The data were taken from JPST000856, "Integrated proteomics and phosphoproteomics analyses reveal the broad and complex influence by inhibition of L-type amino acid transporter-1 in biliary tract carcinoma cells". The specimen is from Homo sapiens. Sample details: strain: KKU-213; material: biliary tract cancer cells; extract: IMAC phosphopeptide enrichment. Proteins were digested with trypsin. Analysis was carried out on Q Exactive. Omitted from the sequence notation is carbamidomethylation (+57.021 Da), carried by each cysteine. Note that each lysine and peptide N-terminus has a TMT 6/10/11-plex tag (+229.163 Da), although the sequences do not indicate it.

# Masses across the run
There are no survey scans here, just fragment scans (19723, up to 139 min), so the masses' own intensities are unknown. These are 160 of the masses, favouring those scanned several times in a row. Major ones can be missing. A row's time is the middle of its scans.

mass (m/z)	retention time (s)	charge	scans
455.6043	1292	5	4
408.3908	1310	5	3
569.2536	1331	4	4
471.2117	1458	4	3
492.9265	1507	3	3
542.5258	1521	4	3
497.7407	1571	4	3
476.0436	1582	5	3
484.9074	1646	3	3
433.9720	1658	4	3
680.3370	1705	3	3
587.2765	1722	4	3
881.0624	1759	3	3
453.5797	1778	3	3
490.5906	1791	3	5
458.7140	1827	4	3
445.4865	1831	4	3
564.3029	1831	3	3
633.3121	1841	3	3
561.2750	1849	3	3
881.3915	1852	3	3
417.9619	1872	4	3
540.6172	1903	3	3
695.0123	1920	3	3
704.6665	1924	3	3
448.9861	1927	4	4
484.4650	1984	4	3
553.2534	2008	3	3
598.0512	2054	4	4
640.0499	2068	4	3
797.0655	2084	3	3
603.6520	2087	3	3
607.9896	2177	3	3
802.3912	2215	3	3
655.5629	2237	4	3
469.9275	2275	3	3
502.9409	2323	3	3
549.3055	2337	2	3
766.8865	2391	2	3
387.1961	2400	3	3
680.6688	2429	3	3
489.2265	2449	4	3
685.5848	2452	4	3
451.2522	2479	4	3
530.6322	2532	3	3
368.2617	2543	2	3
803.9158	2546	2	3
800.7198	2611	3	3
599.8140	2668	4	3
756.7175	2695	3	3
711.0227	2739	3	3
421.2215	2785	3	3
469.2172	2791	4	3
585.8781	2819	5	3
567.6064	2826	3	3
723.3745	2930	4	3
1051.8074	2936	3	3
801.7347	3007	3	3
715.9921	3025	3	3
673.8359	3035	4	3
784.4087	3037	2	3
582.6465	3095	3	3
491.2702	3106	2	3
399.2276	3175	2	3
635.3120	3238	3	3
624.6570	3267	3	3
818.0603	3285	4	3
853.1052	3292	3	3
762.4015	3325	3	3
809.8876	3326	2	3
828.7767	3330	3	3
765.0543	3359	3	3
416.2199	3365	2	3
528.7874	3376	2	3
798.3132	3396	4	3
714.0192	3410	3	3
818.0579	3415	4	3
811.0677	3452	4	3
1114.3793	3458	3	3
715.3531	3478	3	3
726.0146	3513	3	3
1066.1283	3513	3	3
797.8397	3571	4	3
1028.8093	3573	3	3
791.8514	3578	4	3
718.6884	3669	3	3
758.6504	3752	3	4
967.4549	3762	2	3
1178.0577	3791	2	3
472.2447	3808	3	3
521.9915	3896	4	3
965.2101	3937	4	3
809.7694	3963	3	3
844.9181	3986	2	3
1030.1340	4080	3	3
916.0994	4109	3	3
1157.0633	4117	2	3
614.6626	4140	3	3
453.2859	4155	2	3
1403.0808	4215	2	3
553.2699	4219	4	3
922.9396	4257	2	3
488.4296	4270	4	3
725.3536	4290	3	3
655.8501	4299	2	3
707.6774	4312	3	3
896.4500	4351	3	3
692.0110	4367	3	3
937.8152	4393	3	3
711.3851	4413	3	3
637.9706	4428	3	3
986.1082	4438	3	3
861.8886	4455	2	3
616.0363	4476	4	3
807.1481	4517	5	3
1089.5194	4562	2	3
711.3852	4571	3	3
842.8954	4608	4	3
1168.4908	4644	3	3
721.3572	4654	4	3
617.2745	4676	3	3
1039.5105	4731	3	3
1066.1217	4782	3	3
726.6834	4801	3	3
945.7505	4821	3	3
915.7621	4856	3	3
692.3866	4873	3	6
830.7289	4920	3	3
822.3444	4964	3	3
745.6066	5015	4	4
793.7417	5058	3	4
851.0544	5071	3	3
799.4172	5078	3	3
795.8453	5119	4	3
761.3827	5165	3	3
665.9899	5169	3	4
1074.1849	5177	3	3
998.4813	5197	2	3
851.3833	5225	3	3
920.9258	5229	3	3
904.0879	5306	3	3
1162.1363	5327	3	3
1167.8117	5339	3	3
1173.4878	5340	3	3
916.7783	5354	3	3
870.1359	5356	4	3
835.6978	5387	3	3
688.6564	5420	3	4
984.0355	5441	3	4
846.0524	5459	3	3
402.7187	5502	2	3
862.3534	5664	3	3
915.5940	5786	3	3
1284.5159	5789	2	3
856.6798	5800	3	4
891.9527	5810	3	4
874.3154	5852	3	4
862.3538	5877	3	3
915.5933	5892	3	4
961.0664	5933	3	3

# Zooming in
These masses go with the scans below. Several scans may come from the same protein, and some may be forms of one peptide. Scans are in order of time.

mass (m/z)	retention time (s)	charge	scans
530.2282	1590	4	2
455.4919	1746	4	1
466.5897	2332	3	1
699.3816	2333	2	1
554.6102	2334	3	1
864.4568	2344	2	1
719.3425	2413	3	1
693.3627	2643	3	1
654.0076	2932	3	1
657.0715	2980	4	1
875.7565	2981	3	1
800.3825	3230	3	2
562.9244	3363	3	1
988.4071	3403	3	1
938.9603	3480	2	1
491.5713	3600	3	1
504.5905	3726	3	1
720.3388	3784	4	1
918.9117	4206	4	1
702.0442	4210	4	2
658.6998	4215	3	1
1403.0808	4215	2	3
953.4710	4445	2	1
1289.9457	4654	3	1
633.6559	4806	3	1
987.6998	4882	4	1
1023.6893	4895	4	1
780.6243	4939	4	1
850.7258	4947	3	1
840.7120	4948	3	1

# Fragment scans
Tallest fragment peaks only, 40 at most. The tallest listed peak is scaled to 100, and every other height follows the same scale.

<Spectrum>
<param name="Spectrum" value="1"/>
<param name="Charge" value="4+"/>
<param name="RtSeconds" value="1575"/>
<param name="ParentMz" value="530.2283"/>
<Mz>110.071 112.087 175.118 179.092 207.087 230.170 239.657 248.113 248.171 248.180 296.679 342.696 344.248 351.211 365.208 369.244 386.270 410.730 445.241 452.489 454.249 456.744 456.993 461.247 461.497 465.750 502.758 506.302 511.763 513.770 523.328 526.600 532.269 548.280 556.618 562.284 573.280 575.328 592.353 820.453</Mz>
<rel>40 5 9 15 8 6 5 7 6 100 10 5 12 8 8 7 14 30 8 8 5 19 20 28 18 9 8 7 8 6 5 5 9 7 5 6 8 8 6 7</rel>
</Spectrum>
Shortlist: unassigned

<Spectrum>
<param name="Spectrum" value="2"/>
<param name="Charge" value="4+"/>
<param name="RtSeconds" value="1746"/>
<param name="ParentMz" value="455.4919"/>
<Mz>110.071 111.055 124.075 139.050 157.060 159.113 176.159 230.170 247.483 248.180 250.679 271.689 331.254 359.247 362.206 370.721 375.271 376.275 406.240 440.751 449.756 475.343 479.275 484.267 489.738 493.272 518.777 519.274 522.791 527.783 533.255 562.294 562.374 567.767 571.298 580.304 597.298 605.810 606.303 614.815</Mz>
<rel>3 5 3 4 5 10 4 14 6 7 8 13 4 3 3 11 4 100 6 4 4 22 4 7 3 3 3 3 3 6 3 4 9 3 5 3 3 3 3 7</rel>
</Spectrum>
Shortlist:
#1 RRES(+79.97)ASSSSSVK | 98%
From: DNA methyltransferase 1-associated protein 1 (DMAP1, Q9NPF5)
Peak labels: 230.170 intact tag, 271.689 b2++, 359.247 y1-NH3, 370.721 b4-H3PO4++, 376.275 y1, 406.240 b5-H3PO4++, 449.756 b6-H3PO4++, 475.343 y2, 489.738 b6-H2O++, 493.272 b7-H3PO4++, 533.255 b7-H2O++, 562.374 y3, 580.304 b9-H3PO4++

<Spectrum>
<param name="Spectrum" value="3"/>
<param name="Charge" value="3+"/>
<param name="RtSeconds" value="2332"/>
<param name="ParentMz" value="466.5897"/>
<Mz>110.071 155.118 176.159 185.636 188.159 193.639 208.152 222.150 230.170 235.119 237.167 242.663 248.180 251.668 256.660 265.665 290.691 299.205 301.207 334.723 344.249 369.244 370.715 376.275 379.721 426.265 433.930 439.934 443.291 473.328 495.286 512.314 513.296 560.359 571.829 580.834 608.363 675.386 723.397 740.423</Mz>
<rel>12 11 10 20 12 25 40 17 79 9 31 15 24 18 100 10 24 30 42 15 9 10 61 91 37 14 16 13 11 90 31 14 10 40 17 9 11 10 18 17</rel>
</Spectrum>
Shortlist:
#1 RGS(+79.97)IDSPK | 99%
From: Zinc finger protein 40 (HIVEP1, P15822)
Peak labels: 193.639 b1++, 222.150 b2++, 230.170 intact tag, 237.167 y2++, 256.660 b3-H3PO4++, 370.715 b5-H3PO4++, 376.275 y1, 426.265 b2-NH3, 433.930 precursor-H3PO4+++, 443.291 b2, 473.328 y2, 512.314 b3-H3PO4, 560.359 y3, 675.386 y4, 740.423 b5-H3PO4

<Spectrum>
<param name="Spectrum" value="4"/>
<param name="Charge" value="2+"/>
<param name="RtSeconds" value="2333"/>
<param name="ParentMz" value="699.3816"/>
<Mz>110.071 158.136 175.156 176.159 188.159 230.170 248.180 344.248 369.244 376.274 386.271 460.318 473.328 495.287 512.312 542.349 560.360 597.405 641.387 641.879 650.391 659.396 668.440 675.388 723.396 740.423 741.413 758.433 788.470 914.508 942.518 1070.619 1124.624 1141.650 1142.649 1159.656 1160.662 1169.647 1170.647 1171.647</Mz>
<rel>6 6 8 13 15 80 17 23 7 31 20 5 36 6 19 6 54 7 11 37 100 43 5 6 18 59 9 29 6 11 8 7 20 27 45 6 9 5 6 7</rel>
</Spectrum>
Same neutral mass as scan 3, in a different charge state and at about the same time. Recurring here: scan 3's y1, y2, y3 and y4.
Shortlist:
#1 RGS(+79.97)IDSPK | 95%
From: Zinc finger protein 40 (HIVEP1, P15822)
Peak labels: 230.170 intact tag, 376.274 y1, 386.271 b1, 473.328 y2, 512.312 b3-H3PO4, 542.349 y3-H2O, 560.360 y3, 650.391 precursor-H3PO4++, 675.388 y4, 740.423 b5-H3PO4, 788.470 y5, 914.508 y7-H3PO4

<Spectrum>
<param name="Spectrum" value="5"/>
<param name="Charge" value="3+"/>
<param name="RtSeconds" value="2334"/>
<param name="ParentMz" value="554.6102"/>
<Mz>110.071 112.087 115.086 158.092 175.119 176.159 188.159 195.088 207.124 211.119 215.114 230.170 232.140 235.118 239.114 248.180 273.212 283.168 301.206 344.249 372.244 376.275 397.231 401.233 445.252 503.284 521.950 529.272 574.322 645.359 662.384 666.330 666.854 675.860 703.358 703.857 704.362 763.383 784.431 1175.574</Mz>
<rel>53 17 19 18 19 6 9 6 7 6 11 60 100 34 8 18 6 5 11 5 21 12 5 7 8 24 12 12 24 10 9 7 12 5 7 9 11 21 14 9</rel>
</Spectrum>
Shortlist:
#1 AAMAARPHS(+79.97)IDGR | 99%
From: Heterogeneous nuclear ribonucleoproteins A2/B1 (HNRNPA2B1, P22626)
Peak labels: 110.071 imm. H, 112.087 imm. R-NH3, 158.092 y1-NH3, 175.119 y1, 207.124 int PH-CO, 215.114 y2-NH3, 230.170 intact tag, 232.140 y2, 235.118 int PH, 273.212 a1, 301.206 b1, 344.249 a2, 372.244 b2, 401.233 b6++, 503.284 b3, 521.950 precursor-H3PO4+++, 529.272 y5-H3PO4, 574.322 b4, 645.359 b5, 666.330 y6-H3PO4, 666.854 b11-H3PO4++, 763.383 y7-H3PO4, 784.431 b6-NH3

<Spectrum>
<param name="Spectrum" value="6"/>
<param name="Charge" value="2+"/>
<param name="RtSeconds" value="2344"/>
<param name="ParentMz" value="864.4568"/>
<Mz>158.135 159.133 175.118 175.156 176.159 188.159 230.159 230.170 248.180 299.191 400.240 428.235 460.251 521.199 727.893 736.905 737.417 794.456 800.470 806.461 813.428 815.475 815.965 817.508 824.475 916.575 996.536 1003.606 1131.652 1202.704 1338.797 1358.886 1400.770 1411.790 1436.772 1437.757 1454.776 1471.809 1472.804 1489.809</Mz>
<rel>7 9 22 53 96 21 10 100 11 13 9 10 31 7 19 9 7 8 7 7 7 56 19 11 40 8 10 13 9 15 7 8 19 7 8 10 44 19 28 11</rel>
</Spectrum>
Shortlist:
#1 S(+79.97)EAQSVKPSTR | 99%
From: Oxysterol-binding protein-related protein 8 (OSBPL8, Q9BZF1)
Peak labels: 175.118 y1, 230.170 intact tag, 428.235 b2-H3PO4, 460.251 y4, 813.428 b6-H3PO4, 815.475 precursor-H3PO4++, 817.508 y5, 916.575 y6, 1003.606 y7, 1202.704 y9

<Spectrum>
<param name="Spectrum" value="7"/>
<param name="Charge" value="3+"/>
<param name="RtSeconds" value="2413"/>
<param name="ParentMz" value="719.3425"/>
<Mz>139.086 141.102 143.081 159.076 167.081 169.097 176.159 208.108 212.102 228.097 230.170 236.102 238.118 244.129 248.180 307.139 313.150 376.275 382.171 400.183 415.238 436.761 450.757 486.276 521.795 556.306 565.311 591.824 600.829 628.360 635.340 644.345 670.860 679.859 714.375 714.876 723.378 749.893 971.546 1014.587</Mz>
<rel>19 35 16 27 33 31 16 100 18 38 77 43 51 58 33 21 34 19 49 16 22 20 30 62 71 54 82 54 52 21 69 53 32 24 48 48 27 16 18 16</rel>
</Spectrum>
Shortlist:
#1 RSTAPSAAASASASAAASS(+79.97)PAG | 50%
#2 RSTAPSAAAS(+79.97)ASASAAASSPAG | 25%
#3 RSTAPSAAASAS(+79.97)ASAAASSPAG | 10%
#4 RSTAPSAAASASAS(+79.97)AAASSPAG | 10%
From: Transcription intermediary factor 1-beta (TRIM28, Q13263)
Peak labels, assuming the first: 141.102 int AP-CO, 143.081 int AA, 159.076 int SA, 169.097 int AP, 230.170 intact tag, 244.129 y3, 313.150 y4-H3PO4, 400.183 y5-H3PO4, 415.238 b6++, 450.757 b7++, 486.276 b8++, 521.795 b9++, 556.306 b10-H2O++, 565.311 b10++, 591.824 b11-H2O++, 600.829 b11++, 628.360 b4-NH3, 635.340 b12-H2O++, 644.345 b12++, 670.860 b13-H2O++, 679.859 b13++, 714.375 b14-H2O++, 714.876 b14-H2O++ isotope, 723.378 b14++, 749.893 b15-H2O++, 971.546 b8

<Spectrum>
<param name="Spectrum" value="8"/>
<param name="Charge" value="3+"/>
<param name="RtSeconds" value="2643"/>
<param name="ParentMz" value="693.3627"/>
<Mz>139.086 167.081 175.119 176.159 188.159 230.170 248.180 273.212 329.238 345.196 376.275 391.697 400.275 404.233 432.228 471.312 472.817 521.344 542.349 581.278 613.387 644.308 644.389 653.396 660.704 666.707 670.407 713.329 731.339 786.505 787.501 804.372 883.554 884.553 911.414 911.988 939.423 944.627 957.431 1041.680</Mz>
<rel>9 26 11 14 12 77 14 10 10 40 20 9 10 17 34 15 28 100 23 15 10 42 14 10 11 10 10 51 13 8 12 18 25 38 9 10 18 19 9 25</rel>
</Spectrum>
Shortlist:
#1 DSPDS(+79.97)PEPPNKK | 99%
From: Integrator complex subunit 13 (INTS13, Q9NVM9)
Peak labels: 230.170 intact tag, 345.196 b1, 376.275 y1, 404.233 a2, 432.228 b2, 472.817 y4++, 521.344 y5++, 644.308 b4, 660.704 precursor-H3PO4+++, 713.329 b5-H3PO4, 939.423 b7-H3PO4, 944.627 y4, 1041.680 y5

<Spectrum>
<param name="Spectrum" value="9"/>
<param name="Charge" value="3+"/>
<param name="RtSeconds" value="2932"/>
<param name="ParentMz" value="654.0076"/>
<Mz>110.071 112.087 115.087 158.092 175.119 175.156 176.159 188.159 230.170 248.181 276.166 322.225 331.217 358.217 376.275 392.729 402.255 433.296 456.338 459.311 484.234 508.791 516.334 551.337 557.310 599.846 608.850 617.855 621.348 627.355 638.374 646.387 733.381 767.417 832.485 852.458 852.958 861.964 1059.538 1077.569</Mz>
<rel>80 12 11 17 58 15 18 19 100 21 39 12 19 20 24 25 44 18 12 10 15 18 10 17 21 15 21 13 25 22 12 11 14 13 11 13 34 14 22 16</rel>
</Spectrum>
Shortlist:
#1 TKDSGS(+79.97)ISLQETR | 70%
#2 TKDS(+79.97)GSISLQETR | 30%
From: STE20-like serine/threonine-protein kinase (SLK, Q9H2G2)
Peak labels, assuming the first: 112.087 imm. R-NH3, 158.092 y1-NH3, 175.119 y1, 230.170 intact tag, 276.166 y2, 331.217 b1, 402.255 b3++, 508.791 b6-H3PO4++, 608.850 b8-H3PO4++, 621.348 precursor-H3PO4+++, 733.381 y6, 1059.538 y10-H3PO4

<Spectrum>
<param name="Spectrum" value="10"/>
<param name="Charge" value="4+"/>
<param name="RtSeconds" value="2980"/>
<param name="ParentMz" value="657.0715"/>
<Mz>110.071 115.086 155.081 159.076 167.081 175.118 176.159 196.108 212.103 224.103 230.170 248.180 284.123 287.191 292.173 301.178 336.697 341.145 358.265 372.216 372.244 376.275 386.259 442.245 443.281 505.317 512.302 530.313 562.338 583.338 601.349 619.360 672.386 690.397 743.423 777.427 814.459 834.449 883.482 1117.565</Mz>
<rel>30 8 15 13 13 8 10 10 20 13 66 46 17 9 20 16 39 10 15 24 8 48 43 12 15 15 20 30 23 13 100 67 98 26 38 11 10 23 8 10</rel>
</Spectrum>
Shortlist:
#1 AAASAAAAS(+79.97)AASGSPGPGEGSAGGEK | 80%
#2 AAASAAAASAASGS(+79.97)PGPGEGSAGGEK | 10%
From: Transcription intermediary factor 1-beta (TRIM28, Q13263)
Peak labels, assuming the first: 155.081 int PG, 159.076 int AS, 212.103 int GPG, 230.170 intact tag, 284.123 int PGE, 301.178 y4-H2O++, 336.697 y5-H2O++, 341.145 int GPGE, 358.265 y1-H2O, 372.244 b2, 376.275 y1, 443.281 b3, 505.317 y2, 512.302 b4-H2O, 530.313 b4, 562.338 y3, 583.338 b5-H2O, 601.349 b5, 619.360 y4, 672.386 b6, 690.397 y5, 743.423 b7, 777.427 y6, 814.459 b8, 834.449 y7, 883.482 b9-H3PO4, 1117.565 y10

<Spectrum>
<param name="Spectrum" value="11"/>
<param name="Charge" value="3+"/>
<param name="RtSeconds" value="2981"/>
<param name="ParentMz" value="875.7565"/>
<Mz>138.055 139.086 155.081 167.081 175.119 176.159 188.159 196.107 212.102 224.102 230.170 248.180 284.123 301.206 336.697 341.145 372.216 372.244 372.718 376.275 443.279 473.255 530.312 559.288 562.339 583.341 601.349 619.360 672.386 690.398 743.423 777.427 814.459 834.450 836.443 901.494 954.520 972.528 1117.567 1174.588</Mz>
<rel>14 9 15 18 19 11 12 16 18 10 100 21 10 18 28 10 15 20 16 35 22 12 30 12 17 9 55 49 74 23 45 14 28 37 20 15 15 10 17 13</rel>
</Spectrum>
Shortlist:
#1 AAASAAAASAASGS(+79.97)PGPGEGSAGGEK | 60%
#2 AAASAAAASAAS(+79.97)GSPGPGEGSAGGEK | 35%
From: Transcription intermediary factor 1-beta (TRIM28, Q13263)
Peak labels, assuming the first: 155.081 int PG, 212.102 int GPG, 230.170 intact tag, 284.123 int PGE, 301.206 b1, 336.697 y5-H2O++, 341.145 int GPGE, 372.244 b2, 376.275 y1, 443.279 b3, 530.312 b4, 559.288 y10++, 562.339 y3, 583.341 b5-H2O, 601.349 b5, 619.360 y4, 672.386 b6, 690.398 y5, 743.423 b7, 777.427 y6, 814.459 b8, 834.450 y7, 901.494 b9, 954.520 b10-H2O, 972.528 b10, 1117.567 y10, 1174.588 y11

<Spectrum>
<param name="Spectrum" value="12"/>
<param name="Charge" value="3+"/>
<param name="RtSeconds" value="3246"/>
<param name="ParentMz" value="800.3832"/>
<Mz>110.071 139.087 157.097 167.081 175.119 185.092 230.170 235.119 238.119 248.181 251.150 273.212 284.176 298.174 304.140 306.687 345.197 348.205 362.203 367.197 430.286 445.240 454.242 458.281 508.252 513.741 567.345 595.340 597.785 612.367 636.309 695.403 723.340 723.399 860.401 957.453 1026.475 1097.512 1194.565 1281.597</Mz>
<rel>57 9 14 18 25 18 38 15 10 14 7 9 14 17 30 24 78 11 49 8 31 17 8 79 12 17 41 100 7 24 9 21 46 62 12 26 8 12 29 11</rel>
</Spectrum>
Shortlist:
#1 DLHQPSLSPAS(+79.97)PHSQGFER | 99%
From: Oxysterol-binding protein-related protein 8 (OSBPL8, Q9BZF1)
Peak labels: 110.071 imm. H, 157.097 int PS-CO, 167.081 int PS-H2O, 175.119 y1, 185.092 int PS, 230.170 intact tag, 235.119 int PH, 251.150 int LH, 298.174 b3++, 345.197 b1, 362.203 b4++, 430.286 a2, 445.240 b6-H2O++, 454.242 b6++, 458.281 b2, 508.252 y4, 513.741 y9-H3PO4++, 567.345 a3, 595.340 b3, 597.785 y11-H3PO4++, 636.309 y5, 695.403 a4, 723.340 y6, 723.399 b4, 860.401 y7, 957.453 y8, 1026.475 y9-H3PO4, 1097.512 y10-H3PO4, 1194.565 y11-H3PO4, 1281.597 y12-H3PO4

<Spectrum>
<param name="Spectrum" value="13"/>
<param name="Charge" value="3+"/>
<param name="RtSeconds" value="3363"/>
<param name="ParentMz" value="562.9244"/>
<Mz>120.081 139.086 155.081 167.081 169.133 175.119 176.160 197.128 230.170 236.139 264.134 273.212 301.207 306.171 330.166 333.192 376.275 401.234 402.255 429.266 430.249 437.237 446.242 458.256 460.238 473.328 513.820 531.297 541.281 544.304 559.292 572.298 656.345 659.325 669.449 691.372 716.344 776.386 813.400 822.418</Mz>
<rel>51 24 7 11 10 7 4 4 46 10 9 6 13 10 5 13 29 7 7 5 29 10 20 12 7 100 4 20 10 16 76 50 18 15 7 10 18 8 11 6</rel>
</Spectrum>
Shortlist:
#1 GGGGNFGPGPGS(+79.97)NFR | 99%
From: Heterogeneous nuclear ribonucleoproteins A2/B1 (HNRNPA2B1, P22626)
Peak labels: 120.081 imm. F, 175.119 y1, 230.170 intact tag, 330.166 y6-H3PO4++, 401.234 b3, 458.256 b4, 544.304 a5, 572.298 b5, 659.325 y6-H3PO4, 716.344 y7-H3PO4, 776.386 b7, 813.400 y8-H3PO4

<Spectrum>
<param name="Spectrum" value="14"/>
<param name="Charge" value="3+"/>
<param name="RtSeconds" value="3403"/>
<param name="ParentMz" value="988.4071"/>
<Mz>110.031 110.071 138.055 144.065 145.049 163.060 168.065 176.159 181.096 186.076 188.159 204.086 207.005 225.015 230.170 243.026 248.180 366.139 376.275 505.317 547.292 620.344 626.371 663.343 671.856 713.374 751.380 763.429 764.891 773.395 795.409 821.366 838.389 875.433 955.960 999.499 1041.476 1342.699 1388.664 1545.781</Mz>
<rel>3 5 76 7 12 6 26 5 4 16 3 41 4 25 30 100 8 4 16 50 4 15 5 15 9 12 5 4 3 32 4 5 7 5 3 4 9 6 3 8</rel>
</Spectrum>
Shortlist: unassigned

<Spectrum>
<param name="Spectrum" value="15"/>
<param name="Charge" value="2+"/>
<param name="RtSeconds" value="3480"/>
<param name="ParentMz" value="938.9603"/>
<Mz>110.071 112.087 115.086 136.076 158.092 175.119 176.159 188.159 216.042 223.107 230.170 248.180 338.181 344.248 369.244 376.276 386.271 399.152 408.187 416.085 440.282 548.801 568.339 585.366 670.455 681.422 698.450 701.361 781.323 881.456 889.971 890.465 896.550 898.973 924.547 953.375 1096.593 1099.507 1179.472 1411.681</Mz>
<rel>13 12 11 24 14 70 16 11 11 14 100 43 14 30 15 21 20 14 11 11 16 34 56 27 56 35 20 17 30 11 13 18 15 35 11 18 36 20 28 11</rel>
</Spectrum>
Shortlist:
#1 RAQIPEGDY(+79.97)LSYR | 99%
From: Erbin (ERBIN, Q96RT1)
Peak labels: 112.087 imm. R-NH3, 136.076 imm. Y, 158.092 y1-NH3, 175.119 y1, 216.042 imm. Y(ph), 230.170 intact tag, 338.181 y2, 386.271 b1, 399.152 int PEGD, 408.187 y3-NH3, 416.085 int GDY(+79.97), 440.282 b2-NH3, 548.801 b8++, 568.339 b3-NH3, 585.366 b3, 670.455 a4, 681.422 b4-NH3, 698.450 b4, 781.323 y5, 889.971 precursor-H3PO4++, 890.465 precursor-H3PO4++ isotope, 896.550 a6, 924.547 b6, 953.375 y7, 1096.593 b8, 1179.472 y9

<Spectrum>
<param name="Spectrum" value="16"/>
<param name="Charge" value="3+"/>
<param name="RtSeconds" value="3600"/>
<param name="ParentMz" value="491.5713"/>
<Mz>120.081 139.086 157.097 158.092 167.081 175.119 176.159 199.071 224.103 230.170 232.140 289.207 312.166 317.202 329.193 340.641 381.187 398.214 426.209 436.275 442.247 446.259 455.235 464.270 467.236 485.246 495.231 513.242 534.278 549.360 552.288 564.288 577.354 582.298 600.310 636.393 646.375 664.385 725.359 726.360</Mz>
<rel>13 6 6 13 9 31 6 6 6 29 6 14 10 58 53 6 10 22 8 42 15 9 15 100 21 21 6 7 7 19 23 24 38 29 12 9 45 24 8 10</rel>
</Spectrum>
Shortlist:
#1 SFLSEPSS(+79.97)PGR | 95%
From: Protein virilizer homolog (VIRMA, Q69YN4)
Peak labels: 120.081 imm. F, 158.092 y1-NH3, 175.119 y1, 230.170 intact tag, 232.140 y2, 289.207 a1, 312.166 y3-NH3, 317.202 b1, 329.193 y3, 340.641 y6++, 398.214 y4-H3PO4, 436.275 a2, 446.259 b2-H2O, 464.270 b2, 485.246 y5-H3PO4, 549.360 a3, 577.354 b3, 582.298 y6-H3PO4, 636.393 a4, 646.375 b4-H2O, 664.385 b4

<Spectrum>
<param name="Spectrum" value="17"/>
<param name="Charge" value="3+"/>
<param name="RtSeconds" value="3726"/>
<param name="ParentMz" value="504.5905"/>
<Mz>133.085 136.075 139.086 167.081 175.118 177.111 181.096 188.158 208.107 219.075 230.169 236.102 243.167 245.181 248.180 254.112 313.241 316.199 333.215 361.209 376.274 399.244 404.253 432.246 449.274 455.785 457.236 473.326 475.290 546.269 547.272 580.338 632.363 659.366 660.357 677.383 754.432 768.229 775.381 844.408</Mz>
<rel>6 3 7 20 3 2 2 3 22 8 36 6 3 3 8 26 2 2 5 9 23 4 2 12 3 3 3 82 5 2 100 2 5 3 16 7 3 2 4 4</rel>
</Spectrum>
Shortlist:
#1 MADLDS(+79.97)PPK | 99%
From: Conserved oligomeric Golgi complex subunit 4 (COG4, Q9H9E3)
Peak labels: 230.169 intact tag, 333.215 a1, 361.209 b1, 376.274 y1, 404.253 a2, 432.246 b2, 473.326 y2, 547.272 b3, 632.363 a4, 660.357 b4, 754.432 y5-H3PO4, 775.381 b5, 844.408 b6-H3PO4

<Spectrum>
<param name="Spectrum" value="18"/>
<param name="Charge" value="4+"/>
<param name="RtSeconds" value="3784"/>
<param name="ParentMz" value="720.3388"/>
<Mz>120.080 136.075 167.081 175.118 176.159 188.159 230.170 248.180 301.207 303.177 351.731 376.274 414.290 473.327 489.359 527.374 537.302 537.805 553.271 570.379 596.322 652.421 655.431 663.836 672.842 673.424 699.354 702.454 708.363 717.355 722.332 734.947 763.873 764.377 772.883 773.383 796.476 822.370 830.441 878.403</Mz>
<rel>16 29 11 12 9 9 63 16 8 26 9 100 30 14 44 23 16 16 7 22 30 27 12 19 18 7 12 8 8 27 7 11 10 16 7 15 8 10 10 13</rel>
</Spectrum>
Shortlist:
#1 KDNQESS(+79.97)DAELSSS(+79.97)EYIK picked at isotope +1 | 15%
#2 KDNQESS(+79.97)DAELS(+79.97)SSEYIK picked at isotope +1 | 15%
#3 KDNQESS(+79.97)DAELSS(+79.97)SEYIK picked at isotope +1 | 15%
#4 KDNQES(+79.97)SDAELSSS(+79.97)EYIK picked at isotope +1 | 10%
From: Chromosome alignment-maintaining phosphoprotein 1 (CHAMP1, Q96JM3), if the peptide is right
Peak labels, assuming the first: 136.075 imm. Y, 230.170 intact tag, 351.731 b2++, 376.274 y1, 489.359 y2, 537.302 b5++, 537.805 b5++ isotope, 652.421 y3, 672.842 b8-H3PO4++, 702.454 b2, 708.363 b9-H3PO4++, 772.883 b10-H3PO4++, 773.383 b10-H3PO4++ isotope

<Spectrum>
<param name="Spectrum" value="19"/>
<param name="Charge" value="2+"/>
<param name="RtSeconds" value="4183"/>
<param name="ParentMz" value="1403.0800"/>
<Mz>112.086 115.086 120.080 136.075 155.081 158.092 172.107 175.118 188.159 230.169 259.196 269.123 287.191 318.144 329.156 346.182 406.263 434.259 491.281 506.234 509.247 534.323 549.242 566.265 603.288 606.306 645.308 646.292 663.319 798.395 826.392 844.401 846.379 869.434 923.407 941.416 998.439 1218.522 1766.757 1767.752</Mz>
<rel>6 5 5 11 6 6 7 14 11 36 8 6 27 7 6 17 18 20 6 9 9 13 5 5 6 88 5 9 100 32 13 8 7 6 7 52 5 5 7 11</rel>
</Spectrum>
Shortlist:
#1 GFGDGYN(+0.98)GY(+79.97)GGGPGGGNFGGSPGYGGGR | 75%
#2 GFGDGYNGYGGGPGGGNFGGS(+79.97)PGYGGGR picked at isotope +1 | 15%
From: Heterogeneous nuclear ribonucleoproteins A2/B1 (HNRNPA2B1, P22626)
Peak labels, assuming the first: 112.086 imm. R-NH3, 120.080 imm. F, 136.075 imm. Y, 155.081 int GP, 158.092 y1-NH3, 175.118 y1, 230.169 intact tag, 259.196 a1, 269.123 int GGGP, 287.191 b1, 318.144 int PGY, 329.156 y4-NH3, 346.182 y4, 406.263 a2, 434.259 b2, 491.281 b3, 509.247 y5, 549.242 y6-NH3, 566.265 y6, 606.306 b4, 646.292 y7-NH3, 798.395 a6, 826.392 b6, 846.379 y10-H2O, 923.407 b7-H2O, 941.416 b7, 998.439 b8

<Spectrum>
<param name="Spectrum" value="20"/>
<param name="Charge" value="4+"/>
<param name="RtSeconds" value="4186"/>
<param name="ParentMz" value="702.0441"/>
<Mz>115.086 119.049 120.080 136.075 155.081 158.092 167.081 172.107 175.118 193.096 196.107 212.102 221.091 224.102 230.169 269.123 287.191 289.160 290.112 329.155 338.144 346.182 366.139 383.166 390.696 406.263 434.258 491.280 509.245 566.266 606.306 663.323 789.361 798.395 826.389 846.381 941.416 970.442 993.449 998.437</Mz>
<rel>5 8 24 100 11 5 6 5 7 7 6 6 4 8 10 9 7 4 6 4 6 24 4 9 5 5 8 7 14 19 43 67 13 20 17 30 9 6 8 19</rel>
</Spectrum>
Shortlist:
#1 GFGDGYNGYGGGPGGGNFGGS(+79.97)PGYGGGR picked at isotope +1 | 99%
From: Heterogeneous nuclear ribonucleoproteins A2/B1 (HNRNPA2B1, P22626)
Peak labels: 120.080 imm. F, 136.075 imm. Y, 155.081 int GP, 158.092 y1-NH3, 175.118 y1, 193.096 int GY-CO, 212.102 int GGP, 221.091 int GY, 230.169 intact tag, 269.123 int GGGP, 287.191 b1, 289.160 y3, 329.155 y4-NH3, 346.182 y4, 383.166 int PGGGN, 406.263 a2, 434.258 b2, 491.280 b3, 509.245 y5, 566.266 y6, 606.306 b4, 663.323 b5, 789.361 y9-H3PO4, 798.395 a6, 826.389 b6, 846.381 y10-H3PO4, 993.449 y11-H3PO4

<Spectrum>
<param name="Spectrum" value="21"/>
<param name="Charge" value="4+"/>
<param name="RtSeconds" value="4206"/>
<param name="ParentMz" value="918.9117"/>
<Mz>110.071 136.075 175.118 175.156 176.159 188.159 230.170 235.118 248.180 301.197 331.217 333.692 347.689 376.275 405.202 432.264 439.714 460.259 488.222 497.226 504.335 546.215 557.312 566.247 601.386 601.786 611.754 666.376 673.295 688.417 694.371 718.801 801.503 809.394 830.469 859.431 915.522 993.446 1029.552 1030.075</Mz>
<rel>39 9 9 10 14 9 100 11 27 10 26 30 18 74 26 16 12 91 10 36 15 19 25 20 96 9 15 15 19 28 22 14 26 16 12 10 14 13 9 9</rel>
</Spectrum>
Shortlist:
#1 TEPHDS(+79.97)DCS(+79.97)VDLGISKS(+79.97)TEDLSPQK | 35%
#2 TEPHDS(+79.97)DCS(+79.97)VDLGIS(+79.97)KSTEDLSPQK | 30%
#3 TEPHDS(+79.97)DCS(+79.97)VDLGISKST(+79.97)EDLSPQK | 30%
From: Erbin (ERBIN, Q96RT1)
Peak labels, assuming the first: 110.071 imm. H, 230.170 intact tag, 235.118 int PH, 301.197 y3++, 331.217 b1, 347.689 b4++, 376.275 y1, 405.202 b5++, 432.264 a2, 439.714 b6-H3PO4++, 460.259 b2, 497.226 b7-H3PO4++, 504.335 y2, 546.215 b7++, 557.312 b3, 601.386 y3, 666.376 a4, 688.417 y4, 694.371 b4, 801.503 y5, 809.394 b5, 830.469 y11-H3PO4++, 915.522 y13-H3PO4++, 993.446 b7-H3PO4

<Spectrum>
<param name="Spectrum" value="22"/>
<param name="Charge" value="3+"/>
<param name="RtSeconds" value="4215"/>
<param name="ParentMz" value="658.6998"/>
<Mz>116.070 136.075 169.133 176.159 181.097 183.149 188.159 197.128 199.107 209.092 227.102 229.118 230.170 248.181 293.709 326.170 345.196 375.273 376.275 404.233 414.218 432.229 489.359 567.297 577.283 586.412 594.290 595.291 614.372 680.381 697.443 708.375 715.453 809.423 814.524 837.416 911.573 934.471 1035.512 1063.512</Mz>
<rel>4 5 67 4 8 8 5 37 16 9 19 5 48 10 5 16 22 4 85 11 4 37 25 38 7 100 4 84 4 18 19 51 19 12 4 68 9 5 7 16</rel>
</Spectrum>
Shortlist:
#1 DSYIEPEPVEPLK | 99%
From: Oxysterol-binding protein-related protein 8 (OSBPL8, Q9BZF1)
Peak labels: 136.075 imm. Y, 169.133 int PV-CO, 197.128 int PV, 199.107 int EP-CO, 209.092 int EP-H2O, 227.102 int EP, 229.118 int VE, 230.170 intact tag, 293.709 y3++, 326.170 int EPV, 345.196 b1, 376.275 y1, 404.233 a2, 414.218 b2-H2O, 432.229 b2, 489.359 y2, 567.297 a3, 577.283 b3-H2O, 586.412 y3, 595.291 b3, 680.381 a4, 697.443 y4-H2O, 708.375 b4, 715.453 y4, 809.423 a5, 814.524 y5, 837.416 b5, 911.573 y6, 934.471 b6, 1035.512 a7, 1063.512 b7

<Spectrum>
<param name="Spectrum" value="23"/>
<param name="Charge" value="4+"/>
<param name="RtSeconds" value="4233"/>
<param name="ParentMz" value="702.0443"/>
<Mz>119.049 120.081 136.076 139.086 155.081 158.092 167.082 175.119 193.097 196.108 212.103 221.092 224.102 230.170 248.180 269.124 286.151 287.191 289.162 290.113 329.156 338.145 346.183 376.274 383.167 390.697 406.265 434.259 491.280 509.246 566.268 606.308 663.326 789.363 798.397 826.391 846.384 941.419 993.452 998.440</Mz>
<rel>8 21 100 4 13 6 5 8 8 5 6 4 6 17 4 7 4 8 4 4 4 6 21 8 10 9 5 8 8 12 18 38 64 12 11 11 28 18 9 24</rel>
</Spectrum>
Shortlist:
#1 GFGDGYNGYGGGPGGGNFGGS(+79.97)PGYGGGR picked at isotope +1 | 85%
#2 GFGDGYN(+0.98)GY(+79.97)GGGPGGGNFGGSPGYGGGR | 10%
From: Heterogeneous nuclear ribonucleoproteins A2/B1 (HNRNPA2B1, P22626)
Peak labels, assuming the first: 120.081 imm. F, 136.076 imm. Y, 155.081 int GP, 158.092 y1-NH3, 175.119 y1, 193.097 int GY-CO, 212.103 int GGP, 221.092 int GY, 230.170 intact tag, 269.124 int GGGP, 287.191 b1, 289.162 y3, 329.156 y4-NH3, 346.183 y4, 383.167 int PGGGN, 406.265 a2, 434.259 b2, 491.280 b3, 509.246 y5, 566.268 y6, 606.308 b4, 663.326 b5, 789.363 y9-H3PO4, 798.397 a6, 826.391 b6, 846.384 y10-H3PO4, 993.452 y11-H3PO4

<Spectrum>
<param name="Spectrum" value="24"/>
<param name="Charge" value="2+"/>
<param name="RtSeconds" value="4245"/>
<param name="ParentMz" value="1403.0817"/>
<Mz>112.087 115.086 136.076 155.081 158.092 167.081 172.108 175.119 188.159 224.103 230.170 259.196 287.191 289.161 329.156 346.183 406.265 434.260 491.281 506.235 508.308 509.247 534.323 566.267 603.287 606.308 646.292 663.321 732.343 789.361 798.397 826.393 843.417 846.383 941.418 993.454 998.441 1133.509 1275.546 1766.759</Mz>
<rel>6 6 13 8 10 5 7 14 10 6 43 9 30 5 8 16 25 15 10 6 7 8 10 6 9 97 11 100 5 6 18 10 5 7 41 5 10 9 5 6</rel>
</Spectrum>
Shortlist:
#1 GFGDGYNGYGGGPGGGNFGGS(+79.97)PGYGGGR picked at isotope +1 | 99%
From: Heterogeneous nuclear ribonucleoproteins A2/B1 (HNRNPA2B1, P22626)
Peak labels: 112.087 imm. R-NH3, 136.076 imm. Y, 155.081 int GP, 158.092 y1-NH3, 175.119 y1, 230.170 intact tag, 259.196 a1, 287.191 b1, 289.161 y3, 329.156 y4-NH3, 346.183 y4, 406.265 a2, 434.260 b2, 491.281 b3, 509.247 y5, 566.267 y6, 606.308 b4, 646.292 y7-NH3, 732.343 y8-H3PO4, 789.361 y9-H3PO4, 798.397 a6, 826.393 b6, 846.383 y10-H3PO4, 993.454 y11-H3PO4, 1766.759 y21-H3PO4

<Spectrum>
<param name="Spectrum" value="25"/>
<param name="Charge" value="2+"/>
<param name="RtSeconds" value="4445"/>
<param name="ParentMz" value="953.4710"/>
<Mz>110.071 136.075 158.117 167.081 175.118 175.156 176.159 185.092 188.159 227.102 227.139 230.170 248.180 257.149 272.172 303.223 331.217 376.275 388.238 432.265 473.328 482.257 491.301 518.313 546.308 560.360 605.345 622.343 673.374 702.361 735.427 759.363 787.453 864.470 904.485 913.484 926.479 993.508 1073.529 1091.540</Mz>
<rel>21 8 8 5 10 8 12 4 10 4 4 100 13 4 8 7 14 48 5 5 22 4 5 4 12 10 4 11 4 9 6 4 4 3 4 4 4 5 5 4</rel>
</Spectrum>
Shortlist:
#1 TTNSS(+79.97)LEEIMDK | 50%
#2 TTNS(+79.97)SLEEIMDK | 45%
From: Intermembrane lipid transfer protein VPS13C (VPS13C, Q709C8)
Peak labels, assuming the first: 230.170 intact tag, 303.223 a1, 331.217 b1, 376.275 y1, 432.265 b2, 491.301 y2, 518.313 a3, 546.308 b3, 622.343 y3, 702.361 b5-H3PO4, 735.427 y4, 864.470 y5, 904.485 precursor-H3PO4++, 993.508 y6, 1073.529 b8-H3PO4

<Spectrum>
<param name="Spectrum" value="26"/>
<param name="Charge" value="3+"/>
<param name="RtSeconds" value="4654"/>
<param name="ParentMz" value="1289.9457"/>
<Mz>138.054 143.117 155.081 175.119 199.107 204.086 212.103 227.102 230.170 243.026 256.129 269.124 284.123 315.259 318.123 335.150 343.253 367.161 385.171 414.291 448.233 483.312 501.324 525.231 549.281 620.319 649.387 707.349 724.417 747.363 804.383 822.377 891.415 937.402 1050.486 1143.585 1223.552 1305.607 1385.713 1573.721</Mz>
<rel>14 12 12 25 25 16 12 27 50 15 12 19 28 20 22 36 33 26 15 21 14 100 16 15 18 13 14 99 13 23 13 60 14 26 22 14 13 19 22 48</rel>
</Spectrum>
Shortlist:
#1 LAS(+79.97)PSGSTSSGLEVVAPEGTSAPGGGPGTLDDSATICR | 85%
From: Transcription intermediary factor 1-beta (TRIM28, Q13263)
Peak labels: 155.081 int PG, 175.119 y1, 199.107 int PE-CO, 212.103 int PGG, 227.102 int PE, 230.170 intact tag, 256.129 int SAP, 269.124 int PGGG, 284.123 int PEG, 315.259 a1, 318.123 y2-NH3, 335.150 y2, 343.253 b1, 385.171 int PEGT, 414.291 b2, 448.233 y3, 483.312 b3-H3PO4, 549.281 y4, 620.319 y5, 707.349 y6, 724.417 b6-H3PO4, 747.363 b5-H2O, 804.383 b6-H2O, 822.377 y7, 891.415 b7-H2O, 937.402 y8, 1050.486 y9, 1143.585 b11-H3PO4, 1223.552 b11-H2O, 1305.607 y12, 1385.713 b13-H3PO4, 1573.721 y16

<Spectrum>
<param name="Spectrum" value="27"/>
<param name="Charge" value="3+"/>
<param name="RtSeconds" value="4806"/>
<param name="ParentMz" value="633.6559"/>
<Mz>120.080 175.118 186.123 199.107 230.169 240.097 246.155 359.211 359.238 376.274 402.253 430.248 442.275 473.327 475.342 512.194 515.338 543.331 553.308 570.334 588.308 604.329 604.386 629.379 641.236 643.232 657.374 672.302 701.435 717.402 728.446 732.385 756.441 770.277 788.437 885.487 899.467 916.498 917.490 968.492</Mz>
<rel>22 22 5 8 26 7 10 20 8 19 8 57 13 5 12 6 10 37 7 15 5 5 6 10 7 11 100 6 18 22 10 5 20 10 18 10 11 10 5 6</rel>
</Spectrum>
Shortlist:
#1 EAINVEQAFQT(+79.97)IAR | 99%
From: Ras-related protein Rab-7a (RAB7A, P51149)
Peak labels: 120.080 imm. F, 175.118 y1, 230.169 intact tag, 246.155 y2, 359.211 b1, 359.238 y3, 402.253 a2, 430.248 b2, 442.275 y4-H3PO4, 515.338 a3, 543.331 b3, 570.334 y5-H3PO4, 629.379 a4, 657.374 b4, 717.402 y6-H3PO4, 728.446 a5, 756.441 b5, 788.437 y7-H3PO4, 885.487 b6, 916.498 y8-H3PO4

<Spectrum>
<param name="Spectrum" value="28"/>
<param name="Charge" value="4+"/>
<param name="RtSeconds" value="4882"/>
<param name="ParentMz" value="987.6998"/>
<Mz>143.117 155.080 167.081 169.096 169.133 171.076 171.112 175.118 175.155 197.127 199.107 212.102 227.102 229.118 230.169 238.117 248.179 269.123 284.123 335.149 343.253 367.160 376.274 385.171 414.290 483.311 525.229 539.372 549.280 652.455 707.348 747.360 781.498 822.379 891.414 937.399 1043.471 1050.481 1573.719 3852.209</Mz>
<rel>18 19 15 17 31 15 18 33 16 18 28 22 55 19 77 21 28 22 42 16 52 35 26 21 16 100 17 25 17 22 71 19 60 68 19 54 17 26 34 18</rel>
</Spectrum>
Compared with scan 26, this peptide measures about 79.95 Da heavier. The peaks in common include scan 26's y1, y2, y4, y6, y7, y8, y9 and y16.
Shortlist:
#1 LAS(+79.97)PS(+79.97)GSTSSGLEVVAPEGTSAPGGGPGTLDDSATICR | 50%
#2 LAS(+79.97)PSGS(+79.97)TSSGLEVVAPEGTSAPGGGPGTLDDSATICR | 15%
#3 LAS(+79.97)PSGSTS(+79.97)SGLEVVAPEGTSAPGGGPGTLDDSATICR | 5%
From: Transcription intermediary factor 1-beta (TRIM28, Q13263), if the peptide is right
Peak labels, assuming the first: 143.117 int GL-CO, 155.080 int PG, 169.096 int AP, 171.112 int GL, 175.118 y1, 199.107 int PE-CO, 212.102 int PGG, 227.102 int PE, 229.118 int EV, 230.169 intact tag, 269.123 int PGGG, 284.123 int PEG, 335.149 y2, 343.253 b1, 385.171 int PEGT, 414.290 b2, 483.311 b3-H3PO4, 549.280 y4, 707.348 y6, 747.360 b5-H3PO4, 822.379 y7, 891.414 b7-H3PO4, 937.399 y8, 1050.481 y9, 1573.719 y16

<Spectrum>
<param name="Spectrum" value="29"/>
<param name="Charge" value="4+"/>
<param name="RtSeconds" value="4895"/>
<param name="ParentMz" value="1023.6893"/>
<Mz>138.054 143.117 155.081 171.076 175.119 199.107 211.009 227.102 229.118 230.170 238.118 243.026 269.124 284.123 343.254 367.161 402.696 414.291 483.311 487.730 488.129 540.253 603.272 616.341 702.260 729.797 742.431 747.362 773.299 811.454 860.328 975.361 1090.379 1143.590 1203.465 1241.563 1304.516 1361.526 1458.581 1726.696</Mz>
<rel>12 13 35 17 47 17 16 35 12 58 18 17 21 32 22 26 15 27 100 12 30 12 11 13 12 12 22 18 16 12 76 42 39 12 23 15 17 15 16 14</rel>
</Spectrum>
Shortlist: unknown

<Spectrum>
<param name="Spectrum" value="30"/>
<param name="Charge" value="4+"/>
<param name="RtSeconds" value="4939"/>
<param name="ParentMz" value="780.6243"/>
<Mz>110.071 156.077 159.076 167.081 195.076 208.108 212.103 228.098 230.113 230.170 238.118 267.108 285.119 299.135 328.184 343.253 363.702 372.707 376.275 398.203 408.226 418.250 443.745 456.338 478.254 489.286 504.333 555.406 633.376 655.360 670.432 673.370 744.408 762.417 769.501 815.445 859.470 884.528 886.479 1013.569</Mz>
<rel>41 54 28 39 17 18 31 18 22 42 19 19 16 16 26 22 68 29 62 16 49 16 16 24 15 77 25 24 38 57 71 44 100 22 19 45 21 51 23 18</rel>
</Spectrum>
Shortlist:
#1 STAPSAAAS(+79.97)ASASAAASSPAGGGAEALELLEH | 80%
From: Transcription intermediary factor 1-beta (TRIM28, Q13263), if the peptide is right
Peak labels: 110.071 imm. H, 156.077 y1, 212.103 int SAA-H2O, 230.113 int SAA, 230.170 intact tag, 267.108 y2-H2O, 285.119 y2, 398.203 y3, 418.250 b2, 489.286 b3, 655.360 b5-H2O, 673.370 b5, 744.408 b6, 815.445 b7, 886.479 b8

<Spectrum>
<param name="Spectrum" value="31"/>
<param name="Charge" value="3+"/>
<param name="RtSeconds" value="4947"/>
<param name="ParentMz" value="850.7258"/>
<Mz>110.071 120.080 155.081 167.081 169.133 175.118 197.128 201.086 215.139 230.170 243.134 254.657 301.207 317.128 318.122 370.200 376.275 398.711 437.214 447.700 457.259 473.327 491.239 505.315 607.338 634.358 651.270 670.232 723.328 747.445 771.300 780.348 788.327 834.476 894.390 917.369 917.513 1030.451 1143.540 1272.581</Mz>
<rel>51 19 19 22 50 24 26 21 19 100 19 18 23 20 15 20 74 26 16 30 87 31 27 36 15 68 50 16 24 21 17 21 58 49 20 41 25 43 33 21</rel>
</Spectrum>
Shortlist:
#1 ASS(+79.97)PAGGGAEALELLEHCGVCR | 85%
#2 AS(+79.97)SPAGGGAEALELLEHCGVCR | 15%
From: Transcription intermediary factor 1-beta (TRIM28, Q13263)
Peak labels, assuming the first: 110.071 imm. H, 175.118 y1, 201.086 int AE, 215.139 int LE-CO, 230.170 intact tag, 243.134 int LE, 301.207 b1, 317.128 int CGV, 318.122 y2-NH3, 457.259 b3-H3PO4, 491.239 y4, 651.270 y5, 723.328 b5, 771.300 y6-NH3, 780.348 b6, 788.327 y6, 894.390 b8, 917.369 y7, 1030.451 y8, 1143.540 y9, 1272.581 y10

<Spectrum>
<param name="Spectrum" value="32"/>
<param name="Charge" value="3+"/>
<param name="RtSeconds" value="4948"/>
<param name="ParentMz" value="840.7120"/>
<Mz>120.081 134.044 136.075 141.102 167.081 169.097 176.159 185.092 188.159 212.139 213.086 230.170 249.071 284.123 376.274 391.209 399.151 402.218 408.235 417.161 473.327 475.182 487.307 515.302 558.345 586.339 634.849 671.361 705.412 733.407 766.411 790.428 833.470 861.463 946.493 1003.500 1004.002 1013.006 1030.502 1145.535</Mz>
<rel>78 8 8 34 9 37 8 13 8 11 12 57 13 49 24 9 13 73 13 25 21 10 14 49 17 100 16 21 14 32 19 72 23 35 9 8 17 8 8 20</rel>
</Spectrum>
Shortlist:
#1 GDLAFGAPGPRPPS(+79.97)PFDDPADD | 99%
From: Mediator of RNA polymerase II transcription subunit 12 (MED12, Q93074)
Peak labels: 120.081 imm. F, 134.044 y1, 141.102 int AP-CO, 169.097 int AP, 185.092 int DP-CO, 213.086 int DP, 230.170 intact tag, 249.071 y2, 284.123 int DPA, 399.151 y4-H2O, 402.218 b2, 408.235 int PGPR, 417.161 y4, 475.182 int PFDD, 487.307 a3, 515.302 b3, 558.345 a4, 586.339 b4, 634.849 b11++, 705.412 a5, 733.407 b5, 766.411 b14-H3PO4++, 790.428 b6, 833.470 a7, 861.463 b7, 1003.500 b18-H3PO4++, 1004.002 b18-H3PO4++ isotope

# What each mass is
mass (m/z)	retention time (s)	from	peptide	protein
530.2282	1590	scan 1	unknown	-
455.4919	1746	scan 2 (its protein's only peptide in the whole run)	RRES(+79.97)ASSSSSVK	DMAP1 (rests on one peptide)
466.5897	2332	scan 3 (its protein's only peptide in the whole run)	RGS(+79.97)IDSPK	HIVEP1 (rests on one peptide)
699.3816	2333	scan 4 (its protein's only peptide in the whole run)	RGS(+79.97)IDSPK	HIVEP1 (rests on one peptide)
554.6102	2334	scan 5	AAMAARPHS(+79.97)IDGR	HNRNPA2B1
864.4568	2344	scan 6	S(+79.97)EAQSVKPSTR	OSBPL8
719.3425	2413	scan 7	RSTAPSAAASASASAAASS(+79.97)PAG (site uncertain)	TRIM28
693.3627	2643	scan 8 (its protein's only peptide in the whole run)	DSPDS(+79.97)PEPPNKK	INTS13 (rests on one peptide)
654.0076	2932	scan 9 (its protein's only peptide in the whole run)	TKDSGS(+79.97)ISLQETR (site uncertain)	SLK (rests on one peptide)
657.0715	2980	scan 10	AAASAAAAS(+79.97)AASGSPGPGEGSAGGEK (site uncertain)	TRIM28
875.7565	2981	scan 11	AAASAAAASAASGS(+79.97)PGPGEGSAGGEK (site uncertain)	TRIM28
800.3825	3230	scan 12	DLHQPSLSPAS(+79.97)PHSQGFER	OSBPL8
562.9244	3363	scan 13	GGGGNFGPGPGS(+79.97)NFR	HNRNPA2B1
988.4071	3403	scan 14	unknown	-
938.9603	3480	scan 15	RAQIPEGDY(+79.97)LSYR	ERBIN
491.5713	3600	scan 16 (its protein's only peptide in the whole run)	SFLSEPSS(+79.97)PGR	VIRMA (rests on one peptide)
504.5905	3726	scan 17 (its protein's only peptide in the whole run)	MADLDS(+79.97)PPK	COG4 (rests on one peptide)
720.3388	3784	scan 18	KDNQESS(+79.97)DAELSSS(+79.97)EYIK picked at isotope +1 (only a guess)	CHAMP1, if the peptide is right
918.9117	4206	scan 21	TEPHDS(+79.97)DCS(+79.97)VDLGISKS(+79.97)TEDLSPQK (site uncertain)	ERBIN
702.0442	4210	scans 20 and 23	GFGDGYNGYGGGPGGGNFGGS(+79.97)PGYGGGR picked at isotope +1	HNRNPA2B1
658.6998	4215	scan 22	DSYIEPEPVEPLK	OSBPL8
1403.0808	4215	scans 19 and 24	GFGDGYNGYGGGPGGGNFGGS(+79.97)PGYGGGR picked at isotope +1	HNRNPA2B1
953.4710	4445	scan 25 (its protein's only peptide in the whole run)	TTNSS(+79.97)LEEIMDK (site uncertain)	VPS13C (rests on one peptide)
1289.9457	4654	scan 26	LAS(+79.97)PSGSTSSGLEVVAPEGTSAPGGGPGTLDDSATICR	TRIM28
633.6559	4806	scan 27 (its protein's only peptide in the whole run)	EAINVEQAFQT(+79.97)IAR	RAB7A (rests on one peptide)
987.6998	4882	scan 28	LAS(+79.97)PS(+79.97)GSTSSGLEVVAPEGTSAPGGGPGTLDDSATICR (uncertain)	TRIM28, if the peptide is right
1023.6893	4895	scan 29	unknown	-
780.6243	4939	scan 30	STAPSAAAS(+79.97)ASASAAASSPAGGGAEALELLEH (uncertain)	TRIM28, if the peptide is right
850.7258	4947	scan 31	ASS(+79.97)PAGGGAEALELLEHCGVCR (site uncertain)	TRIM28
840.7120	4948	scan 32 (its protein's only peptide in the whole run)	GDLAFGAPGPRPPS(+79.97)PFDDPADD	MED12 (rests on one peptide)

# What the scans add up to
- Scans 5, 13, 19, 20, 23 and 24: 3 peptides of Heterogeneous nuclear ribonucleoproteins A2/B1 (HNRNPA2B1, P22626). These scans cover residues 77-89, 214-228 and 239-266 of its 353 residues.
- Scans 6, 12 and 22: 3 peptides of Oxysterol-binding protein-related protein 8 (OSBPL8, Q9BZF1). These scans cover residues 58-76, 363-375 and 810-820 of its 889 residues.
- Scans 7, 10, 11, 26 and 31: 4 peptides of Transcription intermediary factor 1-beta (TRIM28, Q13263). These scans cover residues 6-69 and 592-629 of its 835 residues. Scans 28 and 30 may belong here too.
- Scans 15 and 21: 2 peptides of Erbin (ERBIN, Q96RT1). These scans cover residues 836-860 and 1096-1108 of its 1412 residues.